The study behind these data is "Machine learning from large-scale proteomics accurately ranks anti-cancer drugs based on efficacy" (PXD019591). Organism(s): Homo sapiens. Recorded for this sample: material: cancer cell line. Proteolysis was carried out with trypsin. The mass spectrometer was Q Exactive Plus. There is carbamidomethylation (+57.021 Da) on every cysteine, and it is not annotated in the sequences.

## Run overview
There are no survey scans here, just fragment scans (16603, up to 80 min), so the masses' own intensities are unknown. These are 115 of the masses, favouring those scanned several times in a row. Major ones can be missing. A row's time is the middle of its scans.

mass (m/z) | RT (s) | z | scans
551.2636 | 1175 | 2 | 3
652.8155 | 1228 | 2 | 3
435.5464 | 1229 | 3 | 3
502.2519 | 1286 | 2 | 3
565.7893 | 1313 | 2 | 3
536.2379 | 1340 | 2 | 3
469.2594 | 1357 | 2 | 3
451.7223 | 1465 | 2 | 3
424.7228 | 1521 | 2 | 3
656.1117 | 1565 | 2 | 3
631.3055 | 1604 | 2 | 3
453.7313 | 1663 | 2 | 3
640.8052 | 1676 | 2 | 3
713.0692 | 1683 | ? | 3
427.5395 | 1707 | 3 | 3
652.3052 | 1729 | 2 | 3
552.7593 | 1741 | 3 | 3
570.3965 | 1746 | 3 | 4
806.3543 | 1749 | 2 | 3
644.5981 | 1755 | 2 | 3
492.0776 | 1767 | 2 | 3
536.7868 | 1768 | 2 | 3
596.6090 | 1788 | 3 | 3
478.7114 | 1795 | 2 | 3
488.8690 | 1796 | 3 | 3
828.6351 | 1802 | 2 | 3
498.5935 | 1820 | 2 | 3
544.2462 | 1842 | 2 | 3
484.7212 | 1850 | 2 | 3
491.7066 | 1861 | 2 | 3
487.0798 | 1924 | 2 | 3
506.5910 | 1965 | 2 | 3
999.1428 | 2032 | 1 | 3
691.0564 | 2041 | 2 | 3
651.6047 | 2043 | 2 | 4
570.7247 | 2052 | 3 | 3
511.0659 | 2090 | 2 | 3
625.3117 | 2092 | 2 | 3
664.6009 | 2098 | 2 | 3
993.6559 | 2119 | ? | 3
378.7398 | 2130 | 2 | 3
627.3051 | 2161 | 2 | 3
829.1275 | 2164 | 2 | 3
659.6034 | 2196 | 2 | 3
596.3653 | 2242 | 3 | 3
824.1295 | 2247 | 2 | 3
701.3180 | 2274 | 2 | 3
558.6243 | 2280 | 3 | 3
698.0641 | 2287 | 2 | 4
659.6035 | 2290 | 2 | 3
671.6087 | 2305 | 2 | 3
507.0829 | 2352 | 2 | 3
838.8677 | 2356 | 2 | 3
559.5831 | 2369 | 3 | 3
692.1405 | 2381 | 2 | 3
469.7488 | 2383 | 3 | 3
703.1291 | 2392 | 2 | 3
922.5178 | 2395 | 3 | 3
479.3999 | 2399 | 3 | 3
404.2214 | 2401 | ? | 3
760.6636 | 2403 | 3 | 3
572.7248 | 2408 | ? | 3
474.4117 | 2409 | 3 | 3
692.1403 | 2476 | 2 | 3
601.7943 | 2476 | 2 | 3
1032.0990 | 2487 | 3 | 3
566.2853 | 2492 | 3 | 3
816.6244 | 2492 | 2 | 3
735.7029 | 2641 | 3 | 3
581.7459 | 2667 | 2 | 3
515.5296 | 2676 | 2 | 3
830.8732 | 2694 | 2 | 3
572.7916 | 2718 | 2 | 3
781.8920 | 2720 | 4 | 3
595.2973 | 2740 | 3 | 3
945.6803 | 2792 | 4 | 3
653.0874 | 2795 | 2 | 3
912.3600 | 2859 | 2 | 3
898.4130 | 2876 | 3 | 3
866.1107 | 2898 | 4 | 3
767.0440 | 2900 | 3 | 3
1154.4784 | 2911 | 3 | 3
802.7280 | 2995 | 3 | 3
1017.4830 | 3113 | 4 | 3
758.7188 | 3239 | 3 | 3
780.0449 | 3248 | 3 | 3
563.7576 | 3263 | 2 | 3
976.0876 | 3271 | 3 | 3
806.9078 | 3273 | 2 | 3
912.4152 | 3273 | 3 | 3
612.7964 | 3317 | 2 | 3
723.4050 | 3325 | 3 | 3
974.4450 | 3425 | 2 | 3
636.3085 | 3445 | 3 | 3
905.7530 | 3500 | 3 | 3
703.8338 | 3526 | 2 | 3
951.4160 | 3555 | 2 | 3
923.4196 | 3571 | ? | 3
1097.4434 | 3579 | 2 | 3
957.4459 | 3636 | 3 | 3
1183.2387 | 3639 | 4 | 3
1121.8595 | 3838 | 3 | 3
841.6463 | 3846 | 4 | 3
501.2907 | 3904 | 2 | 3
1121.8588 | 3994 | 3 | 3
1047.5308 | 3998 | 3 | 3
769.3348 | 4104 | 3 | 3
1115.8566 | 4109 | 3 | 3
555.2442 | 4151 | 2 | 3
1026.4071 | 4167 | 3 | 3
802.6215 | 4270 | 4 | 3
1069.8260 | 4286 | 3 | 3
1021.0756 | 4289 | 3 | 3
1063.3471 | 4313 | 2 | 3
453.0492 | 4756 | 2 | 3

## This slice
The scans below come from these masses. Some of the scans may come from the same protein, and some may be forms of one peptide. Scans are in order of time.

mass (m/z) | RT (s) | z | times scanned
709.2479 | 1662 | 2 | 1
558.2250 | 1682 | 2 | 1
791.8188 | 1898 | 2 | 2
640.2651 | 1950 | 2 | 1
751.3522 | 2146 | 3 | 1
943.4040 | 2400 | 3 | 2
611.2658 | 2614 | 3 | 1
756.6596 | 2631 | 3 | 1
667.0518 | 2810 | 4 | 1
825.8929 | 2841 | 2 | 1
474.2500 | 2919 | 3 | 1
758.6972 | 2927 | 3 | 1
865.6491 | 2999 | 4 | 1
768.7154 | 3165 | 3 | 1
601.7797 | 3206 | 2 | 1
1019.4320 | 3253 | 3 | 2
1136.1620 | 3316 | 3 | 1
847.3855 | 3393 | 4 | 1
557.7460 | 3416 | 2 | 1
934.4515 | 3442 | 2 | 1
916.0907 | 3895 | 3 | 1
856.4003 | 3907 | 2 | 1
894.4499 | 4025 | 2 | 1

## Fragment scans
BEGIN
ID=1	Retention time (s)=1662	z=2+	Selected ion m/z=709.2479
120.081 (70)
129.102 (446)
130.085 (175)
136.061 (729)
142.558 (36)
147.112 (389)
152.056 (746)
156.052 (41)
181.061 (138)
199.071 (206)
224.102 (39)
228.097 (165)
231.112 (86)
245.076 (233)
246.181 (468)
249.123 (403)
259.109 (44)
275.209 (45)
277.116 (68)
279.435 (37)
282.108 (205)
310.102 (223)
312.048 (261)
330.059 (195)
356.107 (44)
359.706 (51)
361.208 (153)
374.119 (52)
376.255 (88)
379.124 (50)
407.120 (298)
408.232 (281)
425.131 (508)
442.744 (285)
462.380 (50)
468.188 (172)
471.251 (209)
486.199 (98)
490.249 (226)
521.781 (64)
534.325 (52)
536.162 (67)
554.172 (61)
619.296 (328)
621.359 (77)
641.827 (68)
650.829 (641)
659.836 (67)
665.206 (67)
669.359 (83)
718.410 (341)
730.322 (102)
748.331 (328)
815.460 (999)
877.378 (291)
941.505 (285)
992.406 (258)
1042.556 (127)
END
Top candidate: ES[Phospho]EDEEEEDVK (very high)
Protein: Nucleophosmin (NPM1, P06748)
Ions assigned: 246.181 y2+; 129.102 y1-H2O+; 147.112 y1+; 619.296 y5+; 748.331 y6+; 877.378 y7+; 992.406 y8+; 490.249 y4+; 199.071 b2-H3PO4+; 130.085 y1-NH3+; 361.208 y3+; 730.322 y6-H2O+; 374.119 int EDE; 356.107 int EDE-H2O

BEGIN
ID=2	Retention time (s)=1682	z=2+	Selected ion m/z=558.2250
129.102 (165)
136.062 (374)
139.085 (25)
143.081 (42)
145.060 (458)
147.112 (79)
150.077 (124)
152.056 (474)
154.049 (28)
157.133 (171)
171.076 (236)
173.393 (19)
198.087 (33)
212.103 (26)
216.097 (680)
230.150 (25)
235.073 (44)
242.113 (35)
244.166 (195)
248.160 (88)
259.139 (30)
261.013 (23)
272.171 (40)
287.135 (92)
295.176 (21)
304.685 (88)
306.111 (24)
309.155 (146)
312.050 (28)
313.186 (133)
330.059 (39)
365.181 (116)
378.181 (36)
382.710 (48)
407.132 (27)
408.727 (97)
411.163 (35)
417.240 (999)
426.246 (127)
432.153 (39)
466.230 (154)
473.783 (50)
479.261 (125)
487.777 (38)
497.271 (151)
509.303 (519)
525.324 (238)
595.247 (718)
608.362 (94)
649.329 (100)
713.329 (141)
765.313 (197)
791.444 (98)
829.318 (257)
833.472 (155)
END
Top candidate: SGAASM[Oxidation]PSS[Phospho]PK (very high)
Protein: Pleckstrin homology-like domain family B member 2 (PHLDB2, Q86SQ0)
Ions assigned: 595.247 y5+; 216.097 b3+; 145.060 b2+; 829.318 y7+; 765.313 y7-CH4SO+; 244.166 y2+; 129.102 y1-H2O+; 497.271 y5-H3PO4+; 313.186 y3-H3PO4+; 287.135 b4+; 147.112 y1+; 411.163 y3+; 198.087 b3-H2O+; 259.139 a4+; 306.111 int ASM[Oxidation]

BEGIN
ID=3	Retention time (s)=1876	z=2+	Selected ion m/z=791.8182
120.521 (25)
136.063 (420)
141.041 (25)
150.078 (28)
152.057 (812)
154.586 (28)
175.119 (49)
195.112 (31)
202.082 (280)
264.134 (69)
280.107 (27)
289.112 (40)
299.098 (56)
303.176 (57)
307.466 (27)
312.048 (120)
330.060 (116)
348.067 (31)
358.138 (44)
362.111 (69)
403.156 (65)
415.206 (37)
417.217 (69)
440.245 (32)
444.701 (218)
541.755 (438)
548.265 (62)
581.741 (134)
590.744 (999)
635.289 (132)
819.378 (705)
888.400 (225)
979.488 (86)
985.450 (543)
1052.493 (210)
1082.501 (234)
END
Top candidate: NSNSPPS[Phospho]PSSMNQR (very high)
Protein: Interferon regulatory factor 2-binding protein 2 (IRF2BP2, Q7Z5L9)
Ions assigned: 590.744 y10++; 819.378 y7+; 985.450 y9-H3PO4+; 541.755 y10-H3PO4++; 202.082 b2+; 1082.501 y10-H3PO4+; 888.400 y8-H3PO4+; 444.701 y8-H3PO4++; 581.741 y10-H2O++; 635.289 y5+; 362.111 int PPS[Phospho]; 417.217 y3+; 403.156 b4+; 548.265 y4+; 303.176 y2+; 299.098 b3-NH3+; 175.119 y1+; 289.112 int SNS; 195.112 int PP

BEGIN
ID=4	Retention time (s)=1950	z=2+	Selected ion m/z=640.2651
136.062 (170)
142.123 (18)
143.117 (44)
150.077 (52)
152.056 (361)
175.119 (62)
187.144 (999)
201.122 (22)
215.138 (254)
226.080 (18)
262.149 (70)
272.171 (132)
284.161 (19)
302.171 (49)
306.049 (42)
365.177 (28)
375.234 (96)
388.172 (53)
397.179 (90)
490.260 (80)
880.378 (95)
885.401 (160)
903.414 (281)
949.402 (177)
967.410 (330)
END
Top candidate: TLSSS[Phospho]SM[Oxidation]DLSR (low); or TLSSSS[Phospho]M[Oxidation]DLSR (low); or TLSS[Phospho]SSM[Oxidation]DLSR (very low)
These differ only in where the modification sits.
Protein: Kinesin light chain 2 (KLC2, Q9H0B6)
Ions assigned (first sequence): 187.144 a2+; 967.410 y9-H3PO4+; 215.138 b2+; 375.234 y3+; 880.378 y8-H3PO4+; 397.179 y7-H3PO4++; 490.260 y4+; 262.149 y2+; 175.119 y1+; 302.171 b3+; 201.122 int LS; 284.161 b3-H2O+

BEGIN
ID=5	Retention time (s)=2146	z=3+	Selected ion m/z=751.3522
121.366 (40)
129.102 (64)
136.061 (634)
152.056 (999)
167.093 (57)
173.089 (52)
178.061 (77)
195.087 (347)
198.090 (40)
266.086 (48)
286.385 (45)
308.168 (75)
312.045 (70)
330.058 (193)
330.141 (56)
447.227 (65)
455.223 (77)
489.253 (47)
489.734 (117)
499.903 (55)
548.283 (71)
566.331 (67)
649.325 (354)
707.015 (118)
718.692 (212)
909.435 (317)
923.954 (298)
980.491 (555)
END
Top candidate: GHLSRPEAQSLS[Phospho]PYTTSANR (moderate); or GHLSRPEAQS[Phospho]LSPYTTSANR (very low)
These differ only in where the modification sits.
Protein: Metastasis-associated protein MTA2 (MTA2, O94776)
Ions assigned (first sequence): 980.491 y18-H3PO4++; 649.325 y6+; 195.087 b2+; 909.435 y8+; 923.954 y17-H3PO4++; 718.692 prec-H3PO4+++; 489.734 y9-H3PO4++; 455.223 y8++; 308.168 b3+; 548.283 y5+; 447.227 y4+; 167.093 a2+

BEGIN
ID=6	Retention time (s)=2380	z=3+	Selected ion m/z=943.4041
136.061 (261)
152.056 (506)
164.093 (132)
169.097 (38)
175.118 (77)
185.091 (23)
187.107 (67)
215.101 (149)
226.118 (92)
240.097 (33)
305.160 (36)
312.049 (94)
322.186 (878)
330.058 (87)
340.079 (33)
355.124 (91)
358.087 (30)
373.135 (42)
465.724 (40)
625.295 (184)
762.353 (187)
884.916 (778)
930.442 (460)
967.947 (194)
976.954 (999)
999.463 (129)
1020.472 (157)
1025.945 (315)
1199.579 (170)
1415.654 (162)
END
Top candidate: VDSSTNSSPSPQQSESLS[Phospho]PAHTSDFR (high)
Protein: B-cell CLL/lymphoma 7 protein family member B (BCL7B, Q9BQE9)
Ions assigned: 976.954 y18-H3PO4++; 322.186 y2+; 884.916 y16-H3PO4++; 930.442 y8+; 1025.945 y18++; 762.353 y6+; 625.295 y5+; 1199.579 y11-H3PO4+; 1415.654 y13-H3PO4+; 1020.472 y19-H3PO4++; 215.101 b2+; 999.463 y9-H3PO4+; 226.118 int PQ; 175.118 y1+; 187.107 a2+; 465.724 y8++; 169.097 int PA; 305.160 y2-NH3+; 185.091 int SP

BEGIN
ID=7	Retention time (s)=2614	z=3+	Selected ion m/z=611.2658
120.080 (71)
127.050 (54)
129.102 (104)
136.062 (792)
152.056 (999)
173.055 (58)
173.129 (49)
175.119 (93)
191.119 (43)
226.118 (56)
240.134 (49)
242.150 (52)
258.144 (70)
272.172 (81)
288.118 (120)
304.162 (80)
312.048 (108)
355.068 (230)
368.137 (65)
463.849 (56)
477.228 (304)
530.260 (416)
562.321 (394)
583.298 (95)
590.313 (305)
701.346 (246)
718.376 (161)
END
Top candidate: no peptide assigned

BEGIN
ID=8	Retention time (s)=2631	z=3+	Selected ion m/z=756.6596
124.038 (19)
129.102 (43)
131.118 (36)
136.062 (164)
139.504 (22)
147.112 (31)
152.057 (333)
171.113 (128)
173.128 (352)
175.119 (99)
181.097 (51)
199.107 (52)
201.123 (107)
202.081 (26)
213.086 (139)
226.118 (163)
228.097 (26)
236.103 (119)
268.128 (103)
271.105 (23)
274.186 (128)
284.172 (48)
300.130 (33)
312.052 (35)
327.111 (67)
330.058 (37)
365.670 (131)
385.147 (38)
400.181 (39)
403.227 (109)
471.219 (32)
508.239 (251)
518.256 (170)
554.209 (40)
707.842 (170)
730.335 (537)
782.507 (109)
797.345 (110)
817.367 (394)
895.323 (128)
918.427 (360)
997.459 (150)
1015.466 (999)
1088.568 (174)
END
Top candidate: SLSNS[Phospho]NPDISGTPTSPDDEVR (low); or SLS[Phospho]NSNPDISGTPTSPDDEVR (very low); or SLSNSNPDISGT[Phospho]PTSPDDEVR (very low)
These differ only in where the modification sits.
Protein: Dedicator of cytokinesis protein 7 (DOCK7, Q96N67)
Ions assigned (first sequence): 1015.466 y9+; 730.335 y6+; 817.367 y7+; 173.128 a2+; 508.239 y9++; 518.256 y4+; 997.459 b10-H3PO4+; 213.086 int PD; 365.670 y6++; 895.323 b8+; 171.113 int TP-CO; 274.186 y2+; 797.345 b8-H3PO4+; 403.227 y3+; 201.123 b2+; 175.119 y1+; 199.107 int TP; 181.097 int TP-H2O; 400.181 y7-H2O++; 471.219 b5-H3PO4+; 202.081 int SN

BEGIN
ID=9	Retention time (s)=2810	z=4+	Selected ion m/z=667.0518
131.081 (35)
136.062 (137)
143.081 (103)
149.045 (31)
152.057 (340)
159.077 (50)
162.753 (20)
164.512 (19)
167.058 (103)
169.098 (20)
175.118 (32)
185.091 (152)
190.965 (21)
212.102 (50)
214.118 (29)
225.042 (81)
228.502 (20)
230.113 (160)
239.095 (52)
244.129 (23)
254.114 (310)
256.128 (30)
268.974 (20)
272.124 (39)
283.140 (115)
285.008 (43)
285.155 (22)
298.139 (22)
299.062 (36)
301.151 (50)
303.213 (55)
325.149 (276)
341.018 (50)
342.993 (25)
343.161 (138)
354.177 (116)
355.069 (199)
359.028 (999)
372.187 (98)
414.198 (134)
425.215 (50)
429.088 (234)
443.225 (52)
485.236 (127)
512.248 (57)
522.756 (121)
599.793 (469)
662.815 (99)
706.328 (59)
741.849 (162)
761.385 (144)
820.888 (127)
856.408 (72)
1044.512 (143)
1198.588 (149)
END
Top candidate: [Acetyl]-AASAAAASAAAASAASGS[Phospho]PGPGEGSAGGEKR (high)
Protein: Transcription intermediary factor 1-beta (TRIM28, Q13263)
Ions assigned: 599.793 y13++; 254.114 b3-H2O+; 325.149 b4-H2O+; 741.849 y17-H3PO4++; 230.113 int ASA; 185.091 b2+; 1198.588 y13+; 761.385 y8+; 1044.512 y11+; 343.161 b4+; 414.198 b5+; 485.236 b6+; 820.888 y19-H3PO4++; 522.756 y11++; 143.081 int AA; 662.815 y15-H3PO4++; 372.187 y8-H2O++; 856.408 b11+; 706.328 y16-H3PO4++; 303.213 y2+; 301.151 int ASAA; 212.102 int GPG; 159.077 int AS; 272.124 b3+; 131.081 int AS-CO; 175.118 y1+; 214.118 int AAA; 244.129 a3+; 285.155 int AAAA

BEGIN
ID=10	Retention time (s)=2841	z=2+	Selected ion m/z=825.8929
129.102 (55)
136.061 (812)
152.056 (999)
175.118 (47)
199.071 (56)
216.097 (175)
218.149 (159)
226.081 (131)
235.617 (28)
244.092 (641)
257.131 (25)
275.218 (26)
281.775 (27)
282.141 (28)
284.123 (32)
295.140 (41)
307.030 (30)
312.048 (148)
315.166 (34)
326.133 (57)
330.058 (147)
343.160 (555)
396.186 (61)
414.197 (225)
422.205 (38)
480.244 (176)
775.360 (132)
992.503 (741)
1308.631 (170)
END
Top candidate: no reliable match

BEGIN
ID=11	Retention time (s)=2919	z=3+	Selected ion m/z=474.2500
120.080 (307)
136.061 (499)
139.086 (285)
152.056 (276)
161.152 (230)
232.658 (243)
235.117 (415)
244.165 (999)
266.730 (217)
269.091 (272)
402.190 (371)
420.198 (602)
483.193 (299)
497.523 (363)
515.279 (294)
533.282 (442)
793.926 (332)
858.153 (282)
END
Top candidate: HPQGLPLS[Phospho]PGLPK (high)
Protein: Tetra-peptide repeat homeobox-like protein (TPRXL, Q17RH7)
Ions assigned: 244.165 y2+; 420.198 b4+; 533.282 b5+; 235.117 b2+; 402.190 b4-H2O+; 515.279 b5-H2O+

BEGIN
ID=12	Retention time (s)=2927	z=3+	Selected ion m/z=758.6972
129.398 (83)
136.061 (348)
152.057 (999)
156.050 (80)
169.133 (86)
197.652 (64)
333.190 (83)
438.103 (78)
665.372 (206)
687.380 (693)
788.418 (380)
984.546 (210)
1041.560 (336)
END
Top candidate: LS[Phospho]PGSGGPEAQTAGPVTPASISGR (low); or LSPGS[Phospho]GGPEAQTAGPVTPASISGR (very low); or LSPGSGGPEAQT[Phospho]AGPVTPASISGR (very low)
These differ only in where the modification sits.
Protein: Pericentrin (PCNT, O95613), if the peptide is right
Ions assigned (first sequence): 687.380 y7+; 788.418 y8+; 1041.560 y11+; 984.546 y10+

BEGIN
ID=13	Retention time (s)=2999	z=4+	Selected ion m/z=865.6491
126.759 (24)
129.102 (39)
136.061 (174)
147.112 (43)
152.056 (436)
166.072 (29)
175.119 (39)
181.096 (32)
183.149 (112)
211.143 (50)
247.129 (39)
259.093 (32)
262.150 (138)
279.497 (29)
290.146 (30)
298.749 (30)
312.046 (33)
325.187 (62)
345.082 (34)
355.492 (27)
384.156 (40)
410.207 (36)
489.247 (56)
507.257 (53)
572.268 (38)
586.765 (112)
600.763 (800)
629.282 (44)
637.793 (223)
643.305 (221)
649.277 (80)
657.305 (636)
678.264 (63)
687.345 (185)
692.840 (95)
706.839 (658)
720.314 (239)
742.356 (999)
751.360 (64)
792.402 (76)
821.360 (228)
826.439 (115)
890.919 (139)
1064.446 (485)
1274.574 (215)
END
Top candidate: APVS[Phospho]STESVIQSNTPTPPPSQPLNETAEEESR (very low); or APVSSTESVIQSNT[Phospho]PTPPPSQPLNETAEEESR (very low); or APVSS[Phospho]TESVIQSNTPTPPPSQPLNETAEEESR (very low); or APVSSTES[Phospho]VIQSNTPTPPPSQPLNETAEEESR (very low)
These differ only in where the modification sits.
Protein: Echinoderm microtubule-associated protein-like 4 (EML4, Q9HC35), if the peptide is right
Ions assigned (first sequence): 1064.446 y9+; 720.314 y6+; 821.360 y7+; 637.793 y11++; 1274.574 y11+; 890.919 y16++; 262.150 y2+; 649.277 y5+; 325.187 int PLN; 507.257 int PPPSQ; 629.282 y11-NH3++; 175.119 y1+

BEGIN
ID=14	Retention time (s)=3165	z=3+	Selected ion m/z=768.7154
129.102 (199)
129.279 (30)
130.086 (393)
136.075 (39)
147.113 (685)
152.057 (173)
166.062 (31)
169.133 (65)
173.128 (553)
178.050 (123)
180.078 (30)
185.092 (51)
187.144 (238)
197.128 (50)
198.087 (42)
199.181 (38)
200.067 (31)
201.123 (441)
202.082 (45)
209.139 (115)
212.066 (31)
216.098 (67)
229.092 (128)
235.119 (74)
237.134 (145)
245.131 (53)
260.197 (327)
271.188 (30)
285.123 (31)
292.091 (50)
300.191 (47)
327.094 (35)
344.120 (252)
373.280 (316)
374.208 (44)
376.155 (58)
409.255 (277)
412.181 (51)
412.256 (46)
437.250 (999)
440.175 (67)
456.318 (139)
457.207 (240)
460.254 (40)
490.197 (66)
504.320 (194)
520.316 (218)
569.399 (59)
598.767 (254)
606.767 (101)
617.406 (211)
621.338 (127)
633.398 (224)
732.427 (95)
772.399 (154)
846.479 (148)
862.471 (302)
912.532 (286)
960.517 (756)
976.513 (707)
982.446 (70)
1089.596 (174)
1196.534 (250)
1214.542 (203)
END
Top candidate: no reliable match

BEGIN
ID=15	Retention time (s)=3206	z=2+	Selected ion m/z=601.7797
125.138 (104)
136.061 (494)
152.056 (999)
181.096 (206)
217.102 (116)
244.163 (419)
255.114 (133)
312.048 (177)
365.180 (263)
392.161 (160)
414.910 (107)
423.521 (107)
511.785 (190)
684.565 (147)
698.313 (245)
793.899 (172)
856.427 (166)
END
Top candidate: M[Oxidation]PFLSISS[Phospho]PK (moderate); or M[Oxidation]PFLSIS[Phospho]SPK (very low); or M[Oxidation]PFLS[Phospho]ISSPK (very low)
These differ only in where the modification sits.
Protein: Neuroblast differentiation-associated protein AHNAK (AHNAK, Q09666)
Ions assigned (first sequence): 244.163 y2+; 698.313 y6+; 181.096 b2-CH4SO+; 392.161 b3+; 217.102 a2+

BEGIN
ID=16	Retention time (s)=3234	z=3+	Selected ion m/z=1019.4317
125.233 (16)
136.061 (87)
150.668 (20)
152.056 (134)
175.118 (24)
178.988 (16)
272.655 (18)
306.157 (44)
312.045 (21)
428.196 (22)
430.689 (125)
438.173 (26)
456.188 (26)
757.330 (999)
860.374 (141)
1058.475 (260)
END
Top candidate: YSLADQTSGDQS[Phospho]PLPPCTPTPPCAEMR (very low); or YS[Phospho]LADQTSGDQSPLPPCTPTPPCAEMR (very low); or YSLADQTS[Phospho]GDQSPLPPCTPTPPCAEMR (very low)
These differ only in where the modification sits.
Protein: Tyrosine-protein phosphatase non-receptor type 11 (PTPN11, Q06124), if the peptide is right
Ions assigned (first sequence): 757.330 y13++; 1058.475 y9+; 860.374 y7+; 430.689 y7++; 306.157 y2+; 456.188 int PPCT; 175.118 y1+

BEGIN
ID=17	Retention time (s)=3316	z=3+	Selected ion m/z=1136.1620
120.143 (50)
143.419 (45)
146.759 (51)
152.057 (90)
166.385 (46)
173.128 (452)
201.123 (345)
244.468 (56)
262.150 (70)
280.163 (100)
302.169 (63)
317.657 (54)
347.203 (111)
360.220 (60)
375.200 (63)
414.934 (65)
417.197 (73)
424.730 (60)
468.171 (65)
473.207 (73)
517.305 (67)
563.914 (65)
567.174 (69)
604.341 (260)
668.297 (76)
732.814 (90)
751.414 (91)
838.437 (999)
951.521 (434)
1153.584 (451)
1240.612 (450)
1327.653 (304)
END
Top candidate: SLTDPS[Phospho]QESHTEAISDAETSSSDISFSGIATR (very low); or SLTDPSQES[Phospho]HTEAISDAETSSSDISFSGIATR (very low); or SLTDPSQESHTEAIS[Phospho]DAETSSSDISFSGIATR (very low); or SLTDPSQESHT[Phospho]EAISDAETSSSDISFSGIATR (very low)
These differ only in where the modification sits.
Protein: Deoxynucleotidyltransferase terminal-interacting protein 2 (DNTTIP2, Q5QJE6)
Ions assigned (first sequence): 838.437 y8+; 173.128 a2+; 1153.584 y11+; 1240.612 y12+; 951.521 y9+; 201.123 b2+; 1327.653 y13+; 604.341 y6+; 347.203 y3+; 751.414 y7+; 417.197 b4+; 517.305 y5+; 302.169 b3+

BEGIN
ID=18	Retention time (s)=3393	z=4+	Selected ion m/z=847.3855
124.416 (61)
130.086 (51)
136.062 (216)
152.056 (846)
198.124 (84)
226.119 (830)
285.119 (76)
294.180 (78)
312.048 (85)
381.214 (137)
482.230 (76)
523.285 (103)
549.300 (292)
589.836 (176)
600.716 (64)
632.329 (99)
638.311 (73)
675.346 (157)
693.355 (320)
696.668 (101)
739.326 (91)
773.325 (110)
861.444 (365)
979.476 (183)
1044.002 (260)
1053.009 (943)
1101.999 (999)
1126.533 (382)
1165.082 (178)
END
Top candidate: TQT[Phospho]PPVSPAPQPTEERLPSS[Phospho]PVYEDAASFK (low); or TQTPPVS[Phospho]PAPQPTEERLPSS[Phospho]PVYEDAASFK (very low); or T[Phospho]QTPPVSPAPQPTEERLPSS[Phospho]PVYEDAASFK (very low); or TQT[Phospho]PPVSPAPQPTEERLPS[Phospho]SPVYEDAASFK (very low)
These differ only in where the modification sits.
Protein: Src substrate cortactin (CTTN, Q14247), if the peptide is right
Ions assigned (first sequence): 1101.999 y19++; 1053.009 y19-H3PO4++; 226.119 int PQ; 1126.533 y10+; 861.444 b9-H3PO4+; 693.355 b7-H3PO4+; 549.300 int PPVSPA; 381.214 y3+; 773.325 b7-H2O+; 523.285 y5+; 739.326 y13++; 198.124 int PQ-CO; 294.180 y2+; 638.311 y6+; 130.086 y1-NH3+

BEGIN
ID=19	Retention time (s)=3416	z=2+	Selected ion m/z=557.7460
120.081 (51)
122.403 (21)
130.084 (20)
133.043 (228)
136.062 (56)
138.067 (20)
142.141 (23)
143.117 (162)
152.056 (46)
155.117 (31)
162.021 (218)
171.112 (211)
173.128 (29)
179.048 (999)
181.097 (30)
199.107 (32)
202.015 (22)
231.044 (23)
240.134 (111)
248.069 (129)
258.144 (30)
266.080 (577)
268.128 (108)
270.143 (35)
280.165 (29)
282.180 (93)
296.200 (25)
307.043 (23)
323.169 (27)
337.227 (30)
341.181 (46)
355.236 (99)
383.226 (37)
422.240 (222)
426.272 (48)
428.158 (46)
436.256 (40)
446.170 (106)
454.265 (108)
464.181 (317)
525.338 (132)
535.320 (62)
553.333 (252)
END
Top candidate: VASIS[Phospho]LPTSC (high); or VAS[Phospho]ISLPTSC (very low)
These differ only in where the modification sits.
Protein: Serine protease 1 (PRSS1, P00760, Bos taurus), a common contaminant
Ions assigned (first sequence): 179.048 y1+; 266.080 y2+; 464.181 y4+; 553.333 b6-H3PO4+; 133.043 C(cam) immonium; 171.112 b2+; 143.117 a2+; 248.069 y2-H2O+; 240.134 b3-H2O+; 446.170 y4-H2O+; 199.107 int PT; 258.144 b3+; 181.097 int PT-H2O

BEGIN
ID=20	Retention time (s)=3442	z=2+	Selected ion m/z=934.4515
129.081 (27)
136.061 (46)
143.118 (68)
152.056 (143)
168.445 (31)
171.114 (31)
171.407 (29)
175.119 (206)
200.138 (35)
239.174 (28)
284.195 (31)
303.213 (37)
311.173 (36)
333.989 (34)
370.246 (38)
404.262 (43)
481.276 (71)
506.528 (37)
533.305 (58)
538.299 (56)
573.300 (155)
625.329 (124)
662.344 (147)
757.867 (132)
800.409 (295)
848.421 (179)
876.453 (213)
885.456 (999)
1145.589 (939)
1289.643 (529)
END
Top candidate: GLLS[Phospho]QGSPLSWEETKR (high); or GLLSQGS[Phospho]PLSWEETKR (very low)
These differ only in where the modification sits.
Protein: Glutamate--cysteine ligase catalytic subunit (GCLC, P48506)
Ions assigned (first sequence): 885.456 prec-H3PO4++; 1145.589 y9+; 1289.643 y11+; 800.409 y14-H3PO4++; 175.119 y1+; 848.421 y6+; 573.300 y9++; 662.344 y5+; 625.329 b7-H3PO4+; 481.276 b5-H3PO4+; 143.118 a2+; 533.305 y4+; 538.299 b6-H3PO4+; 404.262 y3+; 303.213 y2+; 171.114 b2+; 284.195 b3+

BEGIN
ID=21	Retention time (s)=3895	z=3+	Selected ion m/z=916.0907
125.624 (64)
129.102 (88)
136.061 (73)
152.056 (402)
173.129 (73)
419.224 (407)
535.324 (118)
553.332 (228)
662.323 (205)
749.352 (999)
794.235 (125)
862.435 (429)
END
Top candidate: VASIS[Phospho]LPTSCASAGTQCLISGWGNTK (very low); or VAS[Phospho]ISLPTSCASAGTQCLISGWGNTK (very low); or VASISLPTSCAS[Phospho]AGTQCLISGWGNTK (very low); or VASISLPTS[Phospho]CASAGTQCLISGWGNTK (very low)
These differ only in where the modification sits.
Protein: Serine protease 1 (PRSS1, P00760, Bos taurus), a common contaminant, if the peptide is right
Ions assigned (first sequence): 749.352 y7+; 862.435 y8+; 419.224 y4+; 553.332 b6-H3PO4+; 662.323 y6+; 129.102 y1-H2O+

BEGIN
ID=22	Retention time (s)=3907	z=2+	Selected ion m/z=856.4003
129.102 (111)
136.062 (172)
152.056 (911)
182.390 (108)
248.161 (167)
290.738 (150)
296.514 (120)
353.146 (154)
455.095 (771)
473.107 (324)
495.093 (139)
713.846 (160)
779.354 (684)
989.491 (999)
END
Top candidate: GLLSQGS[Phospho]PLSWEETK (low); or GLLS[Phospho]QGSPLSWEETK (very low)
These differ only in where the modification sits.
Protein: Glutamate--cysteine ligase catalytic subunit (GCLC, P48506), if the peptide is right
Ions assigned (first sequence): 989.491 y8+; 779.354 y6+; 248.161 y2+; 129.102 y1-H2O+

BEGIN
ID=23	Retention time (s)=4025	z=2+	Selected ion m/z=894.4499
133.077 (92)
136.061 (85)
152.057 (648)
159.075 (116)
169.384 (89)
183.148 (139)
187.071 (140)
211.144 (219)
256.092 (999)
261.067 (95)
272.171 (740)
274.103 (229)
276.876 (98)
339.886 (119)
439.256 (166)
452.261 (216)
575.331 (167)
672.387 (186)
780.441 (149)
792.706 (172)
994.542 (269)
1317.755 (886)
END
Top candidate: DASVPLIDVTNLPT[Phospho]PR (high)
Protein: Exocyst complex component 4 (EXOC4, Q96A65)
Ions assigned: 256.092 b3-H2O+; 1317.755 y12-H3PO4+; 272.171 y2+; 994.542 y9-H3PO4+; 274.103 b3+; 211.144 int PL; 452.261 y4-H3PO4+; 439.256 int PLID; 780.441 y7-H3PO4+; 187.071 b2+; 183.148 int PL-CO; 159.075 a2+

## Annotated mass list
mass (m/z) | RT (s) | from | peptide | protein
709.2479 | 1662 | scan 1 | ES[Phospho]EDEEEEDVK | NPM1
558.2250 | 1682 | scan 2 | SGAASM[Oxidation]PSS[Phospho]PK | PHLDB2
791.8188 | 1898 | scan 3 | NSNSPPS[Phospho]PSSMNQR | IRF2BP2
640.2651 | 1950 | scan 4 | TLSSS[Phospho]SM[Oxidation]DLSR (site uncertain) | KLC2
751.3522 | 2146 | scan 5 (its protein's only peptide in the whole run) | GHLSRPEAQSLS[Phospho]PYTTSANR (site uncertain) | MTA2 (rests on one peptide)
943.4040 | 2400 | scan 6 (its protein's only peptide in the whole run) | VDSSTNSSPSPQQSESLS[Phospho]PAHTSDFR | BCL7B (rests on one peptide)
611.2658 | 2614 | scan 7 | not assigned | -
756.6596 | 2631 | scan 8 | SLSNS[Phospho]NPDISGTPTSPDDEVR (site uncertain) | DOCK7
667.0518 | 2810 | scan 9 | [Acetyl]-AASAAAASAAAASAASGS[Phospho]PGPGEGSAGGEKR | TRIM28
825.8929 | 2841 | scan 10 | not assigned | -
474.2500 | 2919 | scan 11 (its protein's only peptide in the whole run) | HPQGLPLS[Phospho]PGLPK | TPRXL (rests on one peptide)
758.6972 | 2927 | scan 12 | LS[Phospho]PGSGGPEAQTAGPVTPASISGR (only a guess) | PCNT, if the peptide is right
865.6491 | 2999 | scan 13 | APVS[Phospho]STESVIQSNTPTPPPSQPLNETAEEESR (only a guess) | EML4, if the peptide is right
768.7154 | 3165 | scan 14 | not assigned | -
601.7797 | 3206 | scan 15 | M[Oxidation]PFLSISS[Phospho]PK (site uncertain) | AHNAK
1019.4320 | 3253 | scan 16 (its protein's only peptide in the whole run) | YSLADQTSGDQS[Phospho]PLPPCTPTPPCAEMR (only a guess) | PTPN11, if the peptide is right (rests on one peptide)
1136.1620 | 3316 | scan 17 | SLTDPS[Phospho]QESHTEAISDAETSSSDISFSGIATR (site uncertain) | DNTTIP2
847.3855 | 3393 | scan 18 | TQT[Phospho]PPVSPAPQPTEERLPSS[Phospho]PVYEDAASFK (only a guess) | CTTN, if the peptide is right
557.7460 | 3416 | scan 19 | VASIS[Phospho]LPTSC (site uncertain) | PRSS1 of Bos taurus, a contaminant
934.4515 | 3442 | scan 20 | GLLS[Phospho]QGSPLSWEETKR (site uncertain) | GCLC
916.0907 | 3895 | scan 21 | VASIS[Phospho]LPTSCASAGTQCLISGWGNTK (only a guess) | PRSS1 of Bos taurus, a contaminant, if the peptide is right
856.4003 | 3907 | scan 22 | GLLSQGS[Phospho]PLSWEETK (only a guess) | GCLC, if the peptide is right
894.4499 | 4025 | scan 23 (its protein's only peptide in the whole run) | DASVPLIDVTNLPT[Phospho]PR | EXOC4 (rests on one peptide)